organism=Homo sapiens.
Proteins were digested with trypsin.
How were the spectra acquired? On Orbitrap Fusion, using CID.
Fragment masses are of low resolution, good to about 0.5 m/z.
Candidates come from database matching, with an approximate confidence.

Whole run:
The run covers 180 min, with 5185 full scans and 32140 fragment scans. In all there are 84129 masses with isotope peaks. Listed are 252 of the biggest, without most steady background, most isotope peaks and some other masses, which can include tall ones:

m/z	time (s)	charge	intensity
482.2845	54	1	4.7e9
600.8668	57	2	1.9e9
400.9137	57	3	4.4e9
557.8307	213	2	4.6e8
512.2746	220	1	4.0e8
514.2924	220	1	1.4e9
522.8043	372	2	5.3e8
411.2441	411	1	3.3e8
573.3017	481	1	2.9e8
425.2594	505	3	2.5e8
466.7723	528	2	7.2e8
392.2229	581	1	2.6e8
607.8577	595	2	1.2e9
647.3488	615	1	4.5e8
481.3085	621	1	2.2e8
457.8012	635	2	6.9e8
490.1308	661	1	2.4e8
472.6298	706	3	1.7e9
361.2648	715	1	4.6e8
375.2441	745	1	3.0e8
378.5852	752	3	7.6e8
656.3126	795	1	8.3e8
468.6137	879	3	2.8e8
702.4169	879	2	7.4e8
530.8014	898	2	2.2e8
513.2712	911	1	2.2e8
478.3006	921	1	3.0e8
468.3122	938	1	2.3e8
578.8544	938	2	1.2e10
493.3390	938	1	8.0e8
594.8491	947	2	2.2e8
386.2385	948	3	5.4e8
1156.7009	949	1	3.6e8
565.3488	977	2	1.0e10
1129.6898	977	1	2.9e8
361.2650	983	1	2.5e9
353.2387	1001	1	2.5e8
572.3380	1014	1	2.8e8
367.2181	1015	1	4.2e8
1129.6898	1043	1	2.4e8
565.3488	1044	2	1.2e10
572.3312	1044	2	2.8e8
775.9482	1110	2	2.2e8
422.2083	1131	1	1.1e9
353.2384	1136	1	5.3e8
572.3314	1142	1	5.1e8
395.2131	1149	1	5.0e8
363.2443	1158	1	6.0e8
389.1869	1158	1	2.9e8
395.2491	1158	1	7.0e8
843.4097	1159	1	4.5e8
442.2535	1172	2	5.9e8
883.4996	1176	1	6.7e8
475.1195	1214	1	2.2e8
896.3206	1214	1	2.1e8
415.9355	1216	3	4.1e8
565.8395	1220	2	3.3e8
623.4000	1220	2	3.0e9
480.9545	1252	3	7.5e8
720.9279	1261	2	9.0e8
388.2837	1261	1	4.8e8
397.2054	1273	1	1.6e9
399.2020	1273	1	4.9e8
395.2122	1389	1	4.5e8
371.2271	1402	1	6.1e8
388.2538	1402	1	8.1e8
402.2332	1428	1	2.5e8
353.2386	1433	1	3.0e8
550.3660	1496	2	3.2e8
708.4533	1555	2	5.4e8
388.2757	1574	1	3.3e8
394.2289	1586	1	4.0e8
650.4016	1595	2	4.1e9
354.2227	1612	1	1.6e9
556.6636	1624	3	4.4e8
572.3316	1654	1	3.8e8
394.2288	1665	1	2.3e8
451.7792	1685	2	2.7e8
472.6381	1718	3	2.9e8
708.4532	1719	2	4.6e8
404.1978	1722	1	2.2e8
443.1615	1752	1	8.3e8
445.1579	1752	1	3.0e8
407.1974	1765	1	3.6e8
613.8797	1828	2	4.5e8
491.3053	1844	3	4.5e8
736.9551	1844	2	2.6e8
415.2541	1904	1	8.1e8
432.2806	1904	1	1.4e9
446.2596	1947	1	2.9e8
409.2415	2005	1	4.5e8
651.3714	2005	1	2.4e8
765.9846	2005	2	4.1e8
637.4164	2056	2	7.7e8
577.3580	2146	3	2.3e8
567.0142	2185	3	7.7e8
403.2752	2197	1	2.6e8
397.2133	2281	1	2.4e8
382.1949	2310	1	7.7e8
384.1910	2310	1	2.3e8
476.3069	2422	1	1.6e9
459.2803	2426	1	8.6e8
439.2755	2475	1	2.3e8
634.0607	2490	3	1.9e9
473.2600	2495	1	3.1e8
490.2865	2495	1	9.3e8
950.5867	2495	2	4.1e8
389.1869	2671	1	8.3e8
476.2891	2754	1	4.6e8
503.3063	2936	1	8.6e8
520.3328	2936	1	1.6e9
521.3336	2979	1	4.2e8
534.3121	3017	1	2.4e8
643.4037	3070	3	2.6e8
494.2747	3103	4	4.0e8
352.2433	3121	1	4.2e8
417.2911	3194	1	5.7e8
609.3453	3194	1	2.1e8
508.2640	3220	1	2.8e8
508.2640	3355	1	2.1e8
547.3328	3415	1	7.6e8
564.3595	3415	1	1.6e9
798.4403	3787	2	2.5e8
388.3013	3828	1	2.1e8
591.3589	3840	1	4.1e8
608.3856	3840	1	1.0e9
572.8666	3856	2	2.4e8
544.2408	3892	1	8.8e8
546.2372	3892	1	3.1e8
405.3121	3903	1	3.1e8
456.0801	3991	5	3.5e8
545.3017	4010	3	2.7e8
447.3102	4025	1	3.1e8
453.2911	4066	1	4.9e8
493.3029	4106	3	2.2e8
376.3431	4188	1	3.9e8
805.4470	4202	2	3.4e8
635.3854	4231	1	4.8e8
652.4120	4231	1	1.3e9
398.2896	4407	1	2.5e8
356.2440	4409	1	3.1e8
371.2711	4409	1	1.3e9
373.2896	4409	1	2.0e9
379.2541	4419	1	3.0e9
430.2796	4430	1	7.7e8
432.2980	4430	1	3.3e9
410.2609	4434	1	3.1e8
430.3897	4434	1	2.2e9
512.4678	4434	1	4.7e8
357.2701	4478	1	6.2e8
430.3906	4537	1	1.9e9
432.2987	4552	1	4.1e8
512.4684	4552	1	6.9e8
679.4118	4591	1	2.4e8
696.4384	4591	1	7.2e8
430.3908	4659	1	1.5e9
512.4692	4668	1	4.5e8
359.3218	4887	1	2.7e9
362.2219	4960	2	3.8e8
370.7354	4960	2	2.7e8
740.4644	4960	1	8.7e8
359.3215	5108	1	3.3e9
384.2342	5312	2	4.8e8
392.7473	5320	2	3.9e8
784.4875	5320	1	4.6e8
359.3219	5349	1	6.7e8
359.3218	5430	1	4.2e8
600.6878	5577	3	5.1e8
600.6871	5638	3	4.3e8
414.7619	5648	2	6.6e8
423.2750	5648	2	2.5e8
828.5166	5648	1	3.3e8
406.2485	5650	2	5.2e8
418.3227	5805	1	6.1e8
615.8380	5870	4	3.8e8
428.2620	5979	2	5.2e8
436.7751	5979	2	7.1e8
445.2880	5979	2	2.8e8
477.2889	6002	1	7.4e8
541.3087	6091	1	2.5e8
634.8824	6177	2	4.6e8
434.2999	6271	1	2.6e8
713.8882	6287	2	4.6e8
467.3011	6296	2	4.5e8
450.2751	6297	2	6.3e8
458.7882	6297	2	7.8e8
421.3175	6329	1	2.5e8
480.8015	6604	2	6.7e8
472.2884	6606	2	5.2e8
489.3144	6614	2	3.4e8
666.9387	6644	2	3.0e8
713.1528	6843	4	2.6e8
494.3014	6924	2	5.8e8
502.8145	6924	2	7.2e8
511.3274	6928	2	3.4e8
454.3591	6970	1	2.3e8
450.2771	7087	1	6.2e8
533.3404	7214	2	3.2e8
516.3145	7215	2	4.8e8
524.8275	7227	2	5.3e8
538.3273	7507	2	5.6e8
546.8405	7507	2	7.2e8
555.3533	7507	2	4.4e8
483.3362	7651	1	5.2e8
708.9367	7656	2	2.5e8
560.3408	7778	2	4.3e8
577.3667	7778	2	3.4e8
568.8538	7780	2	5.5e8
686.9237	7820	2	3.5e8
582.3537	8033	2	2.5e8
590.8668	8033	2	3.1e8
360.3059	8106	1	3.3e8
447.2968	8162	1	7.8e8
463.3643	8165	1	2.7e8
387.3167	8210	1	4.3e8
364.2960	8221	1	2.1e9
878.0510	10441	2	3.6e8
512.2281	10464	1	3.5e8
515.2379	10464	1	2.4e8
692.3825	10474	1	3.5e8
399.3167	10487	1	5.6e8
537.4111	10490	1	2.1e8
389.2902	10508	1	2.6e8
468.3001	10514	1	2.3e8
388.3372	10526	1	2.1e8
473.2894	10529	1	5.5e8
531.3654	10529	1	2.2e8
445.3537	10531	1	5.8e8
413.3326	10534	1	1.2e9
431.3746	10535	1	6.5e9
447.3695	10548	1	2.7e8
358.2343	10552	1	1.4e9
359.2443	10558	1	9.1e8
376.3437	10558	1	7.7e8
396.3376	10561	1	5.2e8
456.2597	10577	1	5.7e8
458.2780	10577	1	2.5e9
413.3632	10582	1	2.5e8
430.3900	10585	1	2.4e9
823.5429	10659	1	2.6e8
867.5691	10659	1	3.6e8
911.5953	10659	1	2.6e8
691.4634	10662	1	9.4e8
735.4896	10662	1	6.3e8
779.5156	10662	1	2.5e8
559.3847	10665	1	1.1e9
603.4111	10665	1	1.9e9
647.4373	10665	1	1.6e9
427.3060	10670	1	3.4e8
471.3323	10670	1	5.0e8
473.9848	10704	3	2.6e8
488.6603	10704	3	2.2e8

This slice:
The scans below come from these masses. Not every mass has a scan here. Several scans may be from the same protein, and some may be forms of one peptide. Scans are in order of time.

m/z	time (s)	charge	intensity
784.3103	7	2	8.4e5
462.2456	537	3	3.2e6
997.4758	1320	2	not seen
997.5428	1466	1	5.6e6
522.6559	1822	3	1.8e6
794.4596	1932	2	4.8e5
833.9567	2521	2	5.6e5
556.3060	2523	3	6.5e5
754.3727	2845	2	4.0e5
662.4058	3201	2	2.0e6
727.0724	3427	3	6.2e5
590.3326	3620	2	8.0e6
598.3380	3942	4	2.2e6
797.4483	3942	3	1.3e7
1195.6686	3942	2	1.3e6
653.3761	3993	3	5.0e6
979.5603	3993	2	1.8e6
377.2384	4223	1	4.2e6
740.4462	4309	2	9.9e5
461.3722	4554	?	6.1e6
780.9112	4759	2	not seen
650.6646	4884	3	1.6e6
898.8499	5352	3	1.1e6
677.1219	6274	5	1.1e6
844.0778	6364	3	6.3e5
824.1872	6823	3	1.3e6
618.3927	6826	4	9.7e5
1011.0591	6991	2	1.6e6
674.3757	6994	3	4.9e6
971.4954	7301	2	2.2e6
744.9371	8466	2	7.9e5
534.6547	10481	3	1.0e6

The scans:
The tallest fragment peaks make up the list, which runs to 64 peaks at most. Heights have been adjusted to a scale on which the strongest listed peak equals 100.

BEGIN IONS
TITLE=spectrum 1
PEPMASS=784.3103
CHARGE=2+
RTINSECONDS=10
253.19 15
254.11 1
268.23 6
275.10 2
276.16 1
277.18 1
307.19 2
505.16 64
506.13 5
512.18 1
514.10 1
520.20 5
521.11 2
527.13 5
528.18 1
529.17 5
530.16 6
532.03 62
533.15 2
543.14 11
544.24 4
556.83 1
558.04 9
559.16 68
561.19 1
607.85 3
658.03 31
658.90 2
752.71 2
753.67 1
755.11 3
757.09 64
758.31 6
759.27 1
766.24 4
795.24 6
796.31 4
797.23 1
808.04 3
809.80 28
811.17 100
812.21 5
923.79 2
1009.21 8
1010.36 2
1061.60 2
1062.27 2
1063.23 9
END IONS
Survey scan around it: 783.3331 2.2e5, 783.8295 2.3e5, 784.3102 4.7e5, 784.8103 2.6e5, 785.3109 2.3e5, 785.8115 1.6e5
ID: no reliable match

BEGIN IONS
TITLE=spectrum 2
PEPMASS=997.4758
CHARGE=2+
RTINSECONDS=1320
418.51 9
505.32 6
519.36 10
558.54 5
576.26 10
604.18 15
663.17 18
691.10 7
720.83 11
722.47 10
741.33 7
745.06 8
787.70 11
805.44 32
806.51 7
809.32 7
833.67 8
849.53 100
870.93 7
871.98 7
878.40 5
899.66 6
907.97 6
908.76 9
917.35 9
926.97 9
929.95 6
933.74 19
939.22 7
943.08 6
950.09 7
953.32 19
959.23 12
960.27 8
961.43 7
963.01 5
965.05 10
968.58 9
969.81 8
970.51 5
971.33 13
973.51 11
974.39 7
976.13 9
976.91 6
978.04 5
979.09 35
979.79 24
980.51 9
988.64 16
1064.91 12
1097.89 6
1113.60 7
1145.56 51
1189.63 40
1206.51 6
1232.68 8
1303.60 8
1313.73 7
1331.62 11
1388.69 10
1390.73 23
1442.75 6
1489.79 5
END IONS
ID: (+229.16)-TSSVSNPQDSVGSPC(+57.02)SR (0.99)
Source protein: Paxillin (PXN, P49023)
Fragment annotation:
519.36  y_4+
663.17  y_6+
849.53  y_8+
1189.63  y_11+
1303.60  y_12+
1390.73  y_13+
1489.79  y_14+
418.51  b_2+
505.32  b_3+
604.18  b_4+
805.44  b_6+
1145.56  b_9+
1232.68  b_10+
1331.62  b_11+
1388.69  b_12+
1313.73  b_11-H2O+
576.26  a_4+
988.64  parent-H2O++
806.51  b_6+ isotope

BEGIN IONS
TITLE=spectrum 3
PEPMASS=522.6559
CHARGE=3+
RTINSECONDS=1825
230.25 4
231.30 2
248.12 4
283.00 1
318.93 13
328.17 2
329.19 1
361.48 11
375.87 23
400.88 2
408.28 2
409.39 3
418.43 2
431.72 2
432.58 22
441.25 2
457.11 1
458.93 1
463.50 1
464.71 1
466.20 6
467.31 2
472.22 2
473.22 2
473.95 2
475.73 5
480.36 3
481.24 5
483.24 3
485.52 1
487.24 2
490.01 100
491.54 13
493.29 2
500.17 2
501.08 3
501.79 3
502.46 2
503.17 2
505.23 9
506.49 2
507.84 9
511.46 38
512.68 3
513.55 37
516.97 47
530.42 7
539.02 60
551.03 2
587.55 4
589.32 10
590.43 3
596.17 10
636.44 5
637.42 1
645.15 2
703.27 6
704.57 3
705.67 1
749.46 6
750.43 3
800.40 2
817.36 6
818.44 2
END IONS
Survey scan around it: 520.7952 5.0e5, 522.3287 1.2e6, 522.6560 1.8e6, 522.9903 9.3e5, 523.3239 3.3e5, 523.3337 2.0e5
ID: (+229.16)-VHK(+42.01)INNVNK(+229.16) (0.99)
Source protein: Alpha-actinin-4 (ACTN4, O43707)
Fragment annotation:
490.01  y_2+
589.32  y_3+
703.27  y_4+
817.36  y_5+
409.39  y_5++
466.20  b_2+
636.44  b_3+
318.93  b_3++
749.46  b_4+
432.58  b_5++
539.02  b_7++
596.17  b_8++
473.22  y_2-NH3+
516.97  parent-H2O+++
467.31  b_2+ isotope
590.43  y_3+ isotope
637.42  b_3+ isotope
750.43  b_4+ isotope
818.44  y_5+ isotope

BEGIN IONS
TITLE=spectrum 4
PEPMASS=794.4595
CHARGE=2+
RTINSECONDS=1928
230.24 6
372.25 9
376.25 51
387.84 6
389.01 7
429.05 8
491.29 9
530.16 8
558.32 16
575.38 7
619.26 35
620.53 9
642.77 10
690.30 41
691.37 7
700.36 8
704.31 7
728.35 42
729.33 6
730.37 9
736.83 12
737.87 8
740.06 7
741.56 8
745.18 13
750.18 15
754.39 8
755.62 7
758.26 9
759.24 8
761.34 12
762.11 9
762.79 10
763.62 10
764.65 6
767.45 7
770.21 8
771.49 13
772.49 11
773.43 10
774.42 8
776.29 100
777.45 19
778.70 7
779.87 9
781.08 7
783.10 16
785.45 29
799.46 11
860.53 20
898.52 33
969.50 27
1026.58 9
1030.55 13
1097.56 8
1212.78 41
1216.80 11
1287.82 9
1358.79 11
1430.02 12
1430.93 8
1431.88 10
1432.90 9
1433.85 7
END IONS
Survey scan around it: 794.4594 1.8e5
ID: (+229.16)-AAGEK(+42.01)AVAGADK(+229.16) (0.99)
Source protein: ETS domain-containing transcription factor ERF (ERF, P50548)
Fragment annotation:
376.25  y_1+
491.29  y_2+
619.26  y_4+
690.30  y_5+
860.53  y_7+
1030.55  y_8+
1216.80  y_10+
1287.82  y_11+
372.25  b_2+
429.05  b_3+
558.32  b_4+
728.35  b_5+
799.46  b_6+
898.52  b_7+
969.50  b_8+
1026.58  b_9+
1097.56  b_10+
1212.78  b_11+
530.16  a_4+
700.36  a_5+
771.49  y_6-H2O+ or a_6+
785.45  parent-H2O++
691.37  y_5+ isotope
729.33  b_5+ isotope

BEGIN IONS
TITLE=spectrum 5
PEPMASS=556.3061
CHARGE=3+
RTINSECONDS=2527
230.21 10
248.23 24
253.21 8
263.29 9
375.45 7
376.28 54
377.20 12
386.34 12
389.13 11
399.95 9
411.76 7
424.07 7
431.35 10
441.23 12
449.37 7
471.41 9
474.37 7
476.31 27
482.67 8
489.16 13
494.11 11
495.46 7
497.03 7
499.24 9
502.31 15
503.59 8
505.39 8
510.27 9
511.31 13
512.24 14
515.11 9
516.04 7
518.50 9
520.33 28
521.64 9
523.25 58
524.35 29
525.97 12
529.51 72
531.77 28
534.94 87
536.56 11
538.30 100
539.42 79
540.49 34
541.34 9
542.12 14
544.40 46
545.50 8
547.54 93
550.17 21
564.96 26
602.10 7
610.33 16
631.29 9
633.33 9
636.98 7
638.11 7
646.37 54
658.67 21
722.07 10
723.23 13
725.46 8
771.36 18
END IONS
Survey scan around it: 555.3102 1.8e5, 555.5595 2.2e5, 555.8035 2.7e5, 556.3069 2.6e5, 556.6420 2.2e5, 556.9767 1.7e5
ID: (+229.16)-EK(+42.01)ELGNDAYK(+229.16) (0.99)
Source protein: Stress-induced-phosphoprotein 1 (STIP1, P31948)
Fragment annotation:
376.28  y_1+
610.33  y_3+
725.46  y_4+
505.39  y_7++
771.36  b_4+
386.34  b_4++
564.96  b_8++
646.37  b_9++
511.31  b_2-H2O+
529.51  b_7++ or b_2+
377.20  y_1+ isotope

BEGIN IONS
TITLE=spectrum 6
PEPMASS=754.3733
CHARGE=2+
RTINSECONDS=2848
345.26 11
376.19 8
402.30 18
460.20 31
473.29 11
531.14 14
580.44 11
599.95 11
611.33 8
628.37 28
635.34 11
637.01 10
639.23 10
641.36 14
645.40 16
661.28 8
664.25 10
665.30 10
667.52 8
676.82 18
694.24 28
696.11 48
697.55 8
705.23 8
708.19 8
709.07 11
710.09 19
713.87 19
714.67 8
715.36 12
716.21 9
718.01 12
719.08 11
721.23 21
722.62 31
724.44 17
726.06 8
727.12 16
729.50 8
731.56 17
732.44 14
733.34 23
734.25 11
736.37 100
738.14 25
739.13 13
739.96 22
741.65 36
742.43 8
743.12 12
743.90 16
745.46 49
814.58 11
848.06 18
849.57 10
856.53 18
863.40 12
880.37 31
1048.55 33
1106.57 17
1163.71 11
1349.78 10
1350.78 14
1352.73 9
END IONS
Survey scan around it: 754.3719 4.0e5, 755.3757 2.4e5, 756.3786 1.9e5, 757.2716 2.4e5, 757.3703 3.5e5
ID: (+229.16)-DDAYWPEGK(+42.01)R (0.99)
Source protein: Scaffold attachment factor B2 (SAFB2, Q14151)
Fragment annotation:
402.30  y_3+
628.37  y_5+
814.58  y_6+
1048.55  y_8+
460.20  b_2+
694.24  b_4+
880.37  b_5+
1106.57  b_7+
667.52  b_9++
611.33  y_5-NH3+
345.26  y_2+ or b_1+
531.14  b_3+ or y_4+
745.46  parent-H2O++

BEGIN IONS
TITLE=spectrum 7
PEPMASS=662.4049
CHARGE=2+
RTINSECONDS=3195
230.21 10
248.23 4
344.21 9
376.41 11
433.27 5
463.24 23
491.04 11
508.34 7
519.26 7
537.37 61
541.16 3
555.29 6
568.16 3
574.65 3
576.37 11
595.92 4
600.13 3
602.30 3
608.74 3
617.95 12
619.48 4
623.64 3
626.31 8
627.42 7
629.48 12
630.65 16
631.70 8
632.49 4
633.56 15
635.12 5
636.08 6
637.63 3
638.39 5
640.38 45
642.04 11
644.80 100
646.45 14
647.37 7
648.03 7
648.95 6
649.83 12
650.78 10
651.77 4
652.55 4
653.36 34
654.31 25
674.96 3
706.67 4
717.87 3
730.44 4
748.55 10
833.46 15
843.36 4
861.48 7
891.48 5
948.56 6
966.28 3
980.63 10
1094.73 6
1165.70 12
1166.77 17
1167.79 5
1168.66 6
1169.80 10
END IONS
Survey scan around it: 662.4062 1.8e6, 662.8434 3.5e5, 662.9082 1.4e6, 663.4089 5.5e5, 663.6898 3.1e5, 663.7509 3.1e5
ID: (+229.16)-NFK(+42.01)SISK(+229.16) (0.55); alternatively other (0.45)
Source protein: Very long-chain specific acyl-CoA dehydrogenase, mitochondrial (ACADVL, P49748), if the peptide is right
Fragment annotation:
376.41  y_1+
576.37  y_3+
833.46  y_5+
980.63  y_6+
344.21  b_1+
748.55  b_4+
861.48  b_5+
948.56  b_6+
646.45  y_4-NH3+
730.44  b_4-H2O+
843.36  b_5-H2O+
633.56  a_3+
463.24  y_2+ or a_2+
491.04  y_6++ or b_2+
653.36  parent-H2O++
647.37  y_4-NH3+ isotope

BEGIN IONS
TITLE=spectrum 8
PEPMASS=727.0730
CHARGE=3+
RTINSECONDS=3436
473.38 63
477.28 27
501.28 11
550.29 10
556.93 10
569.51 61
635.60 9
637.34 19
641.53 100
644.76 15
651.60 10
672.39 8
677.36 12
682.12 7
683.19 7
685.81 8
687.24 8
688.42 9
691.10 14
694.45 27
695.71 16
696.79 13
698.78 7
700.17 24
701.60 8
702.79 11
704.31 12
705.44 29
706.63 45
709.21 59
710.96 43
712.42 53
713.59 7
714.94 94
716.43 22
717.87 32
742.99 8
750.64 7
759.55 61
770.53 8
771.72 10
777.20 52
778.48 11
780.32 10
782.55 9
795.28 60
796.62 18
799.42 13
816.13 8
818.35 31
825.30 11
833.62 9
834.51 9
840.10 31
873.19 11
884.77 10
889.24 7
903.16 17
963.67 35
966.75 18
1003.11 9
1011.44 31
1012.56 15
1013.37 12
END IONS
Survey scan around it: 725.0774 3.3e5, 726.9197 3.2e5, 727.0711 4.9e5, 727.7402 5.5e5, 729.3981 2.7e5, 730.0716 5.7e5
ID: (+229.16)-AAEPGK(+42.01)LEQVRPQELSR (0.55); alternatively other (0.45)
Source protein: Genetic suppressor element 1 (GSE1, Q14687), if the peptide is right
Fragment annotation:
556.93  y_9++
840.10  y_14++
501.28  b_3+
903.16  b_14++
1003.11  b_16++
637.34  b_5-H2O+
473.38  a_3+

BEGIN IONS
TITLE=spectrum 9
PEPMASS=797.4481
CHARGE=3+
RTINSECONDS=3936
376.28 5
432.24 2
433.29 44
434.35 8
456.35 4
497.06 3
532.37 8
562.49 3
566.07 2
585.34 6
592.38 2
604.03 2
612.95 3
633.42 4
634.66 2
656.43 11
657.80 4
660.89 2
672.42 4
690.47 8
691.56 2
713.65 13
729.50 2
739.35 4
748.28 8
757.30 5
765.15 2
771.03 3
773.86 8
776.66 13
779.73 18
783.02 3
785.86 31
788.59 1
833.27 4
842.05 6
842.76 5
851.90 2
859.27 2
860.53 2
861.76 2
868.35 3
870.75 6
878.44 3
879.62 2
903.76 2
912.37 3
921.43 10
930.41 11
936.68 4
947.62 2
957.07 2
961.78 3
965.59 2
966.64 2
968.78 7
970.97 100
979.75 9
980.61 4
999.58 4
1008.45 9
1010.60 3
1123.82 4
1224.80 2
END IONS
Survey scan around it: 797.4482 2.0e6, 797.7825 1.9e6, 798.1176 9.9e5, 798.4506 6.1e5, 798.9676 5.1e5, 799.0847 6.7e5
ID: (+229.16)-NLQAPSK(+42.01)LTNSSSTGTVGK(+229.16) (0.99)
Source protein: Ubinuclein-2 (UBN2, Q6ZU65)
Fragment annotation:
376.28  y_1+
433.29  y_2+
532.37  y_3+
633.42  y_4+
690.47  y_5+
878.44  y_7+
965.59  y_8+
585.34  b_3+
656.43  b_4+
1010.60  b_7+
1123.82  b_8+
562.49  b_8++
612.95  b_9++
713.65  b_11++
930.41  b_16++
979.75  b_17++
1008.45  b_18++
672.42  y_5-H2O+
660.89  b_10-H2O++
921.43  b_16-H2O++ or b_16-NH3++
970.97  b_17-NH3++ or b_17-H2O++
434.35  y_2+ isotope
691.56  y_5+ isotope
879.62  y_7+ isotope

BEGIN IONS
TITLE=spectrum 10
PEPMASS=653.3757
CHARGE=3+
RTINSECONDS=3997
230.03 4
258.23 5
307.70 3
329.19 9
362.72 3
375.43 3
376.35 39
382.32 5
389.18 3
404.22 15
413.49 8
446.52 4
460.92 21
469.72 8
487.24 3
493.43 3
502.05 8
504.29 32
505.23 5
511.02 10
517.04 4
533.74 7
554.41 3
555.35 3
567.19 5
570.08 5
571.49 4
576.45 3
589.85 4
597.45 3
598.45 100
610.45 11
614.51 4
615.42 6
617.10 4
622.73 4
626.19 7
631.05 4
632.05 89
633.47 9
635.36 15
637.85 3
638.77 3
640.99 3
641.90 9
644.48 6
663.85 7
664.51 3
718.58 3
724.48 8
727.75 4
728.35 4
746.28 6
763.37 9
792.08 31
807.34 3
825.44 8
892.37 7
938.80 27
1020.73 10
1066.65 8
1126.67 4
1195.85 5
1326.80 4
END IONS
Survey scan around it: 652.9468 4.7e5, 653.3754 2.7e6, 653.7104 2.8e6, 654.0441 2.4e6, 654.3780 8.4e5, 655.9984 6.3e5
ID: (+229.16)-VPQK(+42.01)TIQEMQQK(+229.16) (0.99)
Source protein: Alpha-actinin-4 (ACTN4, O43707)
Fragment annotation:
376.35  y_1+
504.29  y_2+
632.05  y_3+
763.37  y_4+
382.32  y_4++
892.37  y_5+
1020.73  y_6+
511.02  y_6++
567.19  y_7++
329.19  b_1+
554.41  b_3+
724.48  b_4+
362.72  b_4++
825.44  b_5+
938.80  b_6+
469.72  b_6++
1066.65  b_7+
533.74  b_7++
598.45  b_8++
1326.80  b_9+
663.85  b_9++
792.08  b_11++
487.24  y_2-NH3+
615.42  y_3-NH3+
404.22  b_5-H2O++
460.92  b_6-H2O++
505.23  y_2+ isotope

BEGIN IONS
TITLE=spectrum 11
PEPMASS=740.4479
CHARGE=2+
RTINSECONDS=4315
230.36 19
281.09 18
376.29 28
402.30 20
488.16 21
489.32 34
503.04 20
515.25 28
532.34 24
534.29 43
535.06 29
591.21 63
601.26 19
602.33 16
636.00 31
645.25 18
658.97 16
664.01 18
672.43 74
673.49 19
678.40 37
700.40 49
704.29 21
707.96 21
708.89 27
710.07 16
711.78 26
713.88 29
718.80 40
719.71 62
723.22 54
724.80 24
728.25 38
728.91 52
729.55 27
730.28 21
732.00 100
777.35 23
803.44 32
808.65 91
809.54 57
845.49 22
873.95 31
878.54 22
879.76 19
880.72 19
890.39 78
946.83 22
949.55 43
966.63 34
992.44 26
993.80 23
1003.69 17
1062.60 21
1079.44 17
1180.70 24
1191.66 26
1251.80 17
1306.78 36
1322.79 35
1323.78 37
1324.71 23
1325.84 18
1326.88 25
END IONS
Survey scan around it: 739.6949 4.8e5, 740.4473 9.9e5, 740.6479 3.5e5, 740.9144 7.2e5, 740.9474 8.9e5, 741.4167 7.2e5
ID: (+229.16)-EELAYLRK(+229.16) (0.98)
Source protein: Keratin, type I cytoskeletal 16 (KRT16, P08779) (or a close relative), a common contaminant
Fragment annotation:
376.29  y_1+
532.34  y_2+
645.25  y_3+
808.65  y_4+
992.44  y_6+
488.16  b_2+
601.26  b_3+
672.43  b_4+
673.49  b_4+ isotope
809.54  y_4+ isotope

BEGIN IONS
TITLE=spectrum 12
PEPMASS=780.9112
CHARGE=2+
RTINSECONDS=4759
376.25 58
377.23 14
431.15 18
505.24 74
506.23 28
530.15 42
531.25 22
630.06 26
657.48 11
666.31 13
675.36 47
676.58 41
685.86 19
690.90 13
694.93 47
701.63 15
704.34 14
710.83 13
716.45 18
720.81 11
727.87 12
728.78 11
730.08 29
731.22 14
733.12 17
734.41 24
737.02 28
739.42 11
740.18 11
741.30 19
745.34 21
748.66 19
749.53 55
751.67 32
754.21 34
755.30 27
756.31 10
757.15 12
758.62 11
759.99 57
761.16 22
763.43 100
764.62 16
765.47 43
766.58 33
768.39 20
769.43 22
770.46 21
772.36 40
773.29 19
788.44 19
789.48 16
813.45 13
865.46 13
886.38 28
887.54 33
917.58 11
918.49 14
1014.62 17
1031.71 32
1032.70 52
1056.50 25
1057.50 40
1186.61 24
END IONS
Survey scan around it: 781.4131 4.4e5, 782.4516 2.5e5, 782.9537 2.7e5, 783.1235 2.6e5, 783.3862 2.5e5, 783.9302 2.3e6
ID: (+42.01)-MEQVNELK(+42.01)EK(+229.16) (0.99)
Source protein: Stress-induced-phosphoprotein 1 (STIP1, P31948)
Fragment annotation:
376.25  y_1+
505.24  y_2+
675.36  y_3+
788.44  y_4+
917.58  y_5+
1031.71  y_6+
630.06  y_8++
431.15  b_3+
530.15  b_4+
886.38  b_7+
1056.50  b_8+
745.34  a_6+
772.36  parent-H2O++
377.23  y_1+ isotope
506.23  y_2+ isotope

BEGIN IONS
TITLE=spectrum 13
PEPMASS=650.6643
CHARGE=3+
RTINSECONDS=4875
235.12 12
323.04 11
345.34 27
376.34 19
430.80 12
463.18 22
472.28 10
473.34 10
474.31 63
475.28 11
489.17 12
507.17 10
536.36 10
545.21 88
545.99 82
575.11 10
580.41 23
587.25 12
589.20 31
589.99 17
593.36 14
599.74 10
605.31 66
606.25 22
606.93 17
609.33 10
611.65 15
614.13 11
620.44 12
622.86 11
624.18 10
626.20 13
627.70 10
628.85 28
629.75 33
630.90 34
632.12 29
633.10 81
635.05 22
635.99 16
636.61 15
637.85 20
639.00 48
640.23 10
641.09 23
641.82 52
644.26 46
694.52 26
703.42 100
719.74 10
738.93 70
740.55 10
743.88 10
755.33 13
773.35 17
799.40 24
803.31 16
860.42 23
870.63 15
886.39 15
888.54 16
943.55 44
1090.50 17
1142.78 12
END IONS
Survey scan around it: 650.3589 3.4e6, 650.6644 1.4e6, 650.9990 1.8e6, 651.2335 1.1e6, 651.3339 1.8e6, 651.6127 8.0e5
ID: (+229.16)-TTGFYSGFSEVAEK(+42.01)R (0.99)
Source protein: AT-rich interactive domain-containing protein 4B (ARID4B, Q4LE39)
Fragment annotation:
345.34  y_2+
474.31  y_3+
545.21  y_4+
644.26  y_5+
773.35  y_6+
860.42  y_7+
430.80  y_7++
507.17  y_13+++
489.17  b_3+
799.40  b_5+
886.39  b_6+
943.55  b_7+
472.28  b_7++
1090.50  b_8+
589.20  b_9++
703.42  b_11++
738.93  b_12++
803.31  b_13++
888.54  b_14++
755.33  y_6-H2O+
580.41  b_9-H2O++
694.52  b_11-H2O++
475.28  y_3+ isotope

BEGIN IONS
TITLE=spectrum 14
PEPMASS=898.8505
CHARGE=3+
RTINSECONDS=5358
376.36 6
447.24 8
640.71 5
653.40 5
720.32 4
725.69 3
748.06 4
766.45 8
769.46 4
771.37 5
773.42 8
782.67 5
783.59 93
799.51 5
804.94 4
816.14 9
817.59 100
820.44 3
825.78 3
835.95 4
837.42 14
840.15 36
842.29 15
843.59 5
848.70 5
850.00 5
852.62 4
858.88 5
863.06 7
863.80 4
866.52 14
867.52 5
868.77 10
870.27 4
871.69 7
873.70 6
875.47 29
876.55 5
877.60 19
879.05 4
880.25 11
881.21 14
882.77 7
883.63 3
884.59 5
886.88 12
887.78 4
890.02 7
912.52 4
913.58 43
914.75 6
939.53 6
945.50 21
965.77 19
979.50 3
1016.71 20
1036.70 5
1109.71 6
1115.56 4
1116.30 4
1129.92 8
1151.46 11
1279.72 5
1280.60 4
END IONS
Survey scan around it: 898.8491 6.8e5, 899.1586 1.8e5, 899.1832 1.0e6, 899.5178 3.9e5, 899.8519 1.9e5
ID: (+229.16)-VQGAWAAPVK(+42.01)SQAIAQPATTAK(+229.16) (0.99)
Source protein: Alpha-ketoglutarate-dependent dioxygenase alkB homolog 3 (ALKBH3, Q96Q83)
Fragment annotation:
376.36  y_1+
447.24  y_2+
817.59  y_6+
945.50  y_7+
1016.71  y_8+
1129.92  y_9+
771.37  b_5+
913.58  b_7+
1109.71  b_9+
1279.72  b_10+
748.06  b_12++
783.59  b_13++
840.15  b_14++
875.47  b_15++
799.51  y_6-H2O+
866.52  b_15-H2O++
1151.46  b_21-H2O++
914.75  b_7+ isotope
1280.60  b_10+ isotope

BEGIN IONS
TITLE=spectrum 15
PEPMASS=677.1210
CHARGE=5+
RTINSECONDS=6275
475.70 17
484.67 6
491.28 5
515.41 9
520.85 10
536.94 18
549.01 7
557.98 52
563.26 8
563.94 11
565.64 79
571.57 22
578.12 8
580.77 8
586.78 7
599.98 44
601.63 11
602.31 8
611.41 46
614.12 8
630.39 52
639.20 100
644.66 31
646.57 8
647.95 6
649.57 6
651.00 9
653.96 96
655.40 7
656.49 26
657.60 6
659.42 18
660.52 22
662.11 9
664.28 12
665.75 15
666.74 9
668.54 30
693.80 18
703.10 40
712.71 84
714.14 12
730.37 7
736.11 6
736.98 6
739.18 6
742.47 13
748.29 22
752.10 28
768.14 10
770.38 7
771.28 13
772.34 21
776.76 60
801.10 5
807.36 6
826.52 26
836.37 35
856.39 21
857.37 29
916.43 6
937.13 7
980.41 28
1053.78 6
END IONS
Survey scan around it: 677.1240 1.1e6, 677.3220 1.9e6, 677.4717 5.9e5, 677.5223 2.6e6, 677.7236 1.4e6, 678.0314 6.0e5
ID: (+229.16)-TWHPEHFFC(+57.02)AQC(+57.02)GAFFGPEGFHEK(+229.16) (0.90)
Source protein: Paxillin (PXN, P49023)
Fragment annotation:
536.94  y_7++
776.76  y_12++
856.39  y_13++
571.57  y_13+++
656.49  b_8++
836.37  b_11++
980.41  b_14++
653.96  b_14+++
772.34  y_4-NH3+ or b_10++

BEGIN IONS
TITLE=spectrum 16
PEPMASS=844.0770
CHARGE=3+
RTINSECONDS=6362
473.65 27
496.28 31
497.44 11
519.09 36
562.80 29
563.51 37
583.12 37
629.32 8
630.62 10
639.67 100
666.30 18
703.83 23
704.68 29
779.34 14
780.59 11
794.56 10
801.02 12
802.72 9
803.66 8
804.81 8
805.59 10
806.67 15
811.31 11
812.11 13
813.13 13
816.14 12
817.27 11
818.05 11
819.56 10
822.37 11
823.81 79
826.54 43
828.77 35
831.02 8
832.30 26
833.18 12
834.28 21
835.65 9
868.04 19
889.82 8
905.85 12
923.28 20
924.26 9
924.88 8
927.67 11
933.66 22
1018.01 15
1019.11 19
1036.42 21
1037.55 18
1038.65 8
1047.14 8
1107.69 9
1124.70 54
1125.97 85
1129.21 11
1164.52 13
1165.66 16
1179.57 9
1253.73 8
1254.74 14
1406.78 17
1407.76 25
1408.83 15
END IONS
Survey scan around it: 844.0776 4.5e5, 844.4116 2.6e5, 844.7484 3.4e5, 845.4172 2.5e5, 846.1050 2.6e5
ID: (+229.16)-DC(+57.02)EEC(+57.02)IQLEPTFIK(+42.01)GYTR (0.90)
Source protein: Stress-induced-phosphoprotein 1 (STIP1, P31948)
Fragment annotation:
496.28  y_4+
666.30  y_5+
779.34  y_6+
1124.70  y_9+
562.80  y_9++
1253.73  y_10+
923.28  b_5+
1036.42  b_6+
1164.52  b_7+
1406.78  b_9+
703.83  b_9++
1018.01  b_14++
497.44  y_4+ isotope
924.26  b_5+ isotope

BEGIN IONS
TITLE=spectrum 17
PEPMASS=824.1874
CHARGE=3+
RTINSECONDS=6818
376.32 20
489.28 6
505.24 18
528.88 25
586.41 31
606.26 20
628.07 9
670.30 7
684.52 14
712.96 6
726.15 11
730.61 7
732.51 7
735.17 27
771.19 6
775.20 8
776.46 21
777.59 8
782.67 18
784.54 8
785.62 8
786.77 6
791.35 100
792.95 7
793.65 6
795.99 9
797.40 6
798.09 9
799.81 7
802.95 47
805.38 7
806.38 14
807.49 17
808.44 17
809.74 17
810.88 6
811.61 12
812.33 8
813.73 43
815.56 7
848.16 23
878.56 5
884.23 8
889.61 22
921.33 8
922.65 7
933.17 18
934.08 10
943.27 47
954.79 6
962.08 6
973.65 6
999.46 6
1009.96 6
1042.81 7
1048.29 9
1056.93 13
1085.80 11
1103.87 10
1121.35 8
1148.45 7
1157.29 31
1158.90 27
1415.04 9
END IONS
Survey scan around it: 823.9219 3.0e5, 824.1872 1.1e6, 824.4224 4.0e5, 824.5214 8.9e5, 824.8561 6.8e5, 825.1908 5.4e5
ID: (+229.16)-AAVDLK(+229.16)PTLTIIK(+42.01)TEK(+229.16) (0.99)
Source protein: Protein C-ets-1 (ETS1, P14921)
Fragment annotation:
376.32  y_1+
505.24  y_2+
606.26  y_3+
776.46  y_4+
889.61  y_5+
1103.87  y_7+
1415.04  y_10+
943.27  y_12++
586.41  b_4+
528.88  b_6++
628.07  b_8++
684.52  b_9++
735.17  b_10++
791.35  b_11++
848.16  b_12++
933.17  b_13++
1048.29  b_15++
726.15  b_10-H2O++
782.67  b_11-H2O++
1085.80  y_15++ or y_7-H2O+
777.59  y_4+ isotope

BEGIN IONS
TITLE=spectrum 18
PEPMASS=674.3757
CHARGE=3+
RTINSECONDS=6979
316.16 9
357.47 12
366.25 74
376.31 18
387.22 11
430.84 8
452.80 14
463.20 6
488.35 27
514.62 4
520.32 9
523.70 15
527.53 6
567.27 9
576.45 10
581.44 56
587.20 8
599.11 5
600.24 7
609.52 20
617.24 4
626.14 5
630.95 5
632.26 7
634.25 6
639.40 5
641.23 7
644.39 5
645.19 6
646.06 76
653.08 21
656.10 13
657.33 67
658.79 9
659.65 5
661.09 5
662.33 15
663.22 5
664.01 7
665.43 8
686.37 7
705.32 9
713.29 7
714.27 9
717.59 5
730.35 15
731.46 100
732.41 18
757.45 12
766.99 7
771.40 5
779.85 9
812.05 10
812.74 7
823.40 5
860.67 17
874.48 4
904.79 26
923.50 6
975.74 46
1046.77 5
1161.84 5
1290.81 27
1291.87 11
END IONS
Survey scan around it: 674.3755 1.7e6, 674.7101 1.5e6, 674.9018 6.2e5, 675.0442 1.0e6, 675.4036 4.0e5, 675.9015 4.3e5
ID: (+229.16)-ETIIAFAWEPNGSK(+229.16) (0.99)
Source protein: Eukaryotic translation initiation factor 3 subunit B (EIF3B, P55884)
Fragment annotation:
376.31  y_1+
520.32  y_3+
731.46  y_5+
366.25  y_5++
860.67  y_6+
430.84  y_6++
1046.77  y_7+
523.70  y_7++
757.45  b_5+
904.79  b_6+
975.74  b_7+
488.35  b_7++
1161.84  b_8+
581.44  b_8++
1290.81  b_9+
646.06  b_9++
779.85  b_12++
732.41  y_5+ isotope
1291.87  b_9+ isotope

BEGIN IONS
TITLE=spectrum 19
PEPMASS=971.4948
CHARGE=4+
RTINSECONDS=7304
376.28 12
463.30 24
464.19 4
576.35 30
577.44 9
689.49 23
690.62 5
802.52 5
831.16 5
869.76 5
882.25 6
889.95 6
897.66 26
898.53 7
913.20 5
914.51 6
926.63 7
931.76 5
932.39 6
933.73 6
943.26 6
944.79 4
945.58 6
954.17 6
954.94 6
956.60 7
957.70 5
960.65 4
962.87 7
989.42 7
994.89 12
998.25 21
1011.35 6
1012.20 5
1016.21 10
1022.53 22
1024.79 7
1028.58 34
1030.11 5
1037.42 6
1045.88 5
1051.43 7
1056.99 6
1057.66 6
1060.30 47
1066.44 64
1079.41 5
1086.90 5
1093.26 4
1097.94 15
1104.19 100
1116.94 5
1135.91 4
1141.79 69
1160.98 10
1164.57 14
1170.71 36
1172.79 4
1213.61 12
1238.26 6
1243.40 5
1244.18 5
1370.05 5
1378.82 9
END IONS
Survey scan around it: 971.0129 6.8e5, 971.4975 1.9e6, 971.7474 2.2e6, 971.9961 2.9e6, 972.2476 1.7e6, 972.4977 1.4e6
ID: (+229.16)-FLDNGGVLPTEEPPEEPAAPFPEPPANSTMGSK(+229.16) via the M+2 peak (0.25); alternatively other (0.75)
Source protein: Protein disulfide-isomerase A2 (PDIA2, Q13087), if the peptide is right
Fragment annotation:
376.28  y_1+
463.30  y_2+
1141.79  y_20++
932.39  b_7+
914.51  b_7-H2O+
1028.58  b_8-NH3+ or y_18++
464.19  y_2+ isotope

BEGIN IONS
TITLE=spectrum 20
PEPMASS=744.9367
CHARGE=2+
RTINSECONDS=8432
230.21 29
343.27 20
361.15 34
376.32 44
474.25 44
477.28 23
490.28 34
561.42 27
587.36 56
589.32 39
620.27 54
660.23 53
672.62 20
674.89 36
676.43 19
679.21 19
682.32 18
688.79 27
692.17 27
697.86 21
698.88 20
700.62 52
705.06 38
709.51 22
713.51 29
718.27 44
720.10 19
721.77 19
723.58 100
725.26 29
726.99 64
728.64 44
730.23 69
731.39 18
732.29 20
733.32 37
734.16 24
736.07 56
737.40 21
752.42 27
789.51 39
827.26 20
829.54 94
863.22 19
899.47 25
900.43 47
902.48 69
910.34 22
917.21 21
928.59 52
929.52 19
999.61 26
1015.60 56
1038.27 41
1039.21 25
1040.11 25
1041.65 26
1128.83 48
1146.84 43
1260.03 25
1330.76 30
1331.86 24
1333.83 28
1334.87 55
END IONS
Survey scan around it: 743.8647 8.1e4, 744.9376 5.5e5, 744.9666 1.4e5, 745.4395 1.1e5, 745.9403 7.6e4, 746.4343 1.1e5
ID: (+229.16)-MLLLEVISGER (0.99)
Source protein: Alpha-actinin-4 (ACTN4, O43707) (or a close relative)
Fragment annotation:
561.42  y_5+
660.23  y_6+
789.51  y_7+
902.48  y_8+
1015.60  y_9+
1128.83  y_10+
474.25  b_2+
587.36  b_3+
700.62  b_4+
829.54  b_5+
928.59  b_6+
1041.65  b_7+
343.27  y_3-H2O+
682.32  b_4-H2O+
672.62  a_4+
361.15  y_3+ or b_1+
736.07  parent-H2O++
929.52  b_6+ isotope

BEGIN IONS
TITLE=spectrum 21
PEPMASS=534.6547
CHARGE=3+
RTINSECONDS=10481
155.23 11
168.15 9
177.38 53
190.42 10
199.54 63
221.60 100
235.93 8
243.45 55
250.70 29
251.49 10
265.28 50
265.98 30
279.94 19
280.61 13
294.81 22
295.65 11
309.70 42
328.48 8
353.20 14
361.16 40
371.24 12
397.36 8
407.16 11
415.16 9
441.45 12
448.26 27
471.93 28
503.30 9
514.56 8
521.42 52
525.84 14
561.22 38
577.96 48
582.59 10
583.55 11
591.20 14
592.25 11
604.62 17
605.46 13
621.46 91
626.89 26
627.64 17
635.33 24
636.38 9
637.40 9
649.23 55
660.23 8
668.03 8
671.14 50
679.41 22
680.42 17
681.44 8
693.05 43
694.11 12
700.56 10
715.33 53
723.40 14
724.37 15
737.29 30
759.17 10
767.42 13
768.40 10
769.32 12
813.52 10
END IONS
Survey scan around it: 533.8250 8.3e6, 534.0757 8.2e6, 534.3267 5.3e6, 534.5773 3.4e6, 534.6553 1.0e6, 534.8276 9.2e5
Relative to scan 20, this peptide measures about 113.08 Da heavier. The peaks in common include that scan's y_5+ and y_6+. Shifted by that mass: scan 20's b_3+ to 700.56 (b_4+ here), b_4+ to 813.52 (b_5+ here).
ID: (+229.16)-LMLLLEVISGER (0.90)
Source protein: Alpha-actinin-4 (ACTN4, O43707) (or a close relative)
Fragment annotation:
361.16  y_3+
448.26  y_4+
561.22  y_5+
660.23  y_6+
700.56  b_4+
813.52  b_5+
471.93  b_6++
521.42  b_7++
577.96  b_8++
621.46  b_9++

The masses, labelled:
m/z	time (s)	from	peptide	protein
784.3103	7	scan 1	unknown	-
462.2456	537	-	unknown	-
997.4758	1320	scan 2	(+229.16)-TSSVSNPQDSVGSPC(+57.02)SR	PXN
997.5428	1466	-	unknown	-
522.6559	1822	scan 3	(+229.16)-VHK(+42.01)INNVNK(+229.16)	ACTN4
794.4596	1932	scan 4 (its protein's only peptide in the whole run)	(+229.16)-AAGEK(+42.01)AVAGADK(+229.16)	ERF (rests on one peptide)
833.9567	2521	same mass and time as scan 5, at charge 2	(+229.16)-EK(+42.01)ELGNDAYK(+229.16)	STIP1
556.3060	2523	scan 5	(+229.16)-EK(+42.01)ELGNDAYK(+229.16)	STIP1
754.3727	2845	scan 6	(+229.16)-DDAYWPEGK(+42.01)R	SAFB2
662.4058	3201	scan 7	(+229.16)-NFK(+42.01)SISK(+229.16) (uncertain)	ACADVL, if the peptide is right
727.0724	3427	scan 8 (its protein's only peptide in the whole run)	(+229.16)-AAEPGK(+42.01)LEQVRPQELSR (uncertain)	GSE1, if the peptide is right (rests on one peptide)
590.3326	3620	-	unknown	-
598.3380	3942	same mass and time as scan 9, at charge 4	(+229.16)-NLQAPSK(+42.01)LTNSSSTGTVGK(+229.16)	UBN2
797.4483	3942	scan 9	(+229.16)-NLQAPSK(+42.01)LTNSSSTGTVGK(+229.16)	UBN2
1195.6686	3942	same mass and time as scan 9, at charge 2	(+229.16)-NLQAPSK(+42.01)LTNSSSTGTVGK(+229.16)	UBN2
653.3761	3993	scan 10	(+229.16)-VPQK(+42.01)TIQEMQQK(+229.16)	ACTN4
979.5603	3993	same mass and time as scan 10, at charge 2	(+229.16)-VPQK(+42.01)TIQEMQQK(+229.16)	ACTN4
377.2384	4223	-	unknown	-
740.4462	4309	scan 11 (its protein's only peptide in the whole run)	(+229.16)-EELAYLRK(+229.16)	KRT16 (or a close relative), a contaminant (rests on one peptide)
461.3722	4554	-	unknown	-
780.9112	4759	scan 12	(+42.01)-MEQVNELK(+42.01)EK(+229.16)	STIP1
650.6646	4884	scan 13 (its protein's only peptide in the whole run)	(+229.16)-TTGFYSGFSEVAEK(+42.01)R	ARID4B (rests on one peptide)
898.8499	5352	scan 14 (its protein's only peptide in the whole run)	(+229.16)-VQGAWAAPVK(+42.01)SQAIAQPATTAK(+229.16)	ALKBH3 (rests on one peptide)
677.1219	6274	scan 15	(+229.16)-TWHPEHFFC(+57.02)AQC(+57.02)GAFFGPEGFHEK(+229.16)	PXN
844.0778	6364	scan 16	(+229.16)-DC(+57.02)EEC(+57.02)IQLEPTFIK(+42.01)GYTR	STIP1
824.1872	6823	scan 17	(+229.16)-AAVDLK(+229.16)PTLTIIK(+42.01)TEK(+229.16)	ETS1
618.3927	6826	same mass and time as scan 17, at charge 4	(+229.16)-AAVDLK(+229.16)PTLTIIK(+42.01)TEK(+229.16)	ETS1
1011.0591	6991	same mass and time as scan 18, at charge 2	(+229.16)-ETIIAFAWEPNGSK(+229.16)	EIF3B
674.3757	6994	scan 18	(+229.16)-ETIIAFAWEPNGSK(+229.16)	EIF3B
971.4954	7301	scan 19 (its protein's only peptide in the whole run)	(+229.16)-FLDNGGVLPTEEPPEEPAAPFPEPPANSTMGSK(+229.16) via the M+2 peak (only a guess)	PDIA2, if the peptide is right (rests on one peptide)
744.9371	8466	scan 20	(+229.16)-MLLLEVISGER	ACTN4 (or a close relative)
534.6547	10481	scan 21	(+229.16)-LMLLLEVISGER	ACTN4 (or a close relative)

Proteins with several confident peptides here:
- Scans 2 and 15: 2 peptides of Paxillin (PXN, P49023). These scans cover residues 94-110 and 435-458 of its 591 residues.
- Scans 3, 10, 20 and 21: 4 peptides of Alpha-actinin-4 (ACTN4, O43707). These scans cover residues 84-95, 106-114 and 320-331 of its 911 residues. 2 of the peptides could also come from a close relative.
- Scans 5, 12 and 16: 3 peptides of Stress-induced-phosphoprotein 1 (STIP1, P31948). These scans cover residues 1-10, 228-237 and 416-433 of its 543 residues.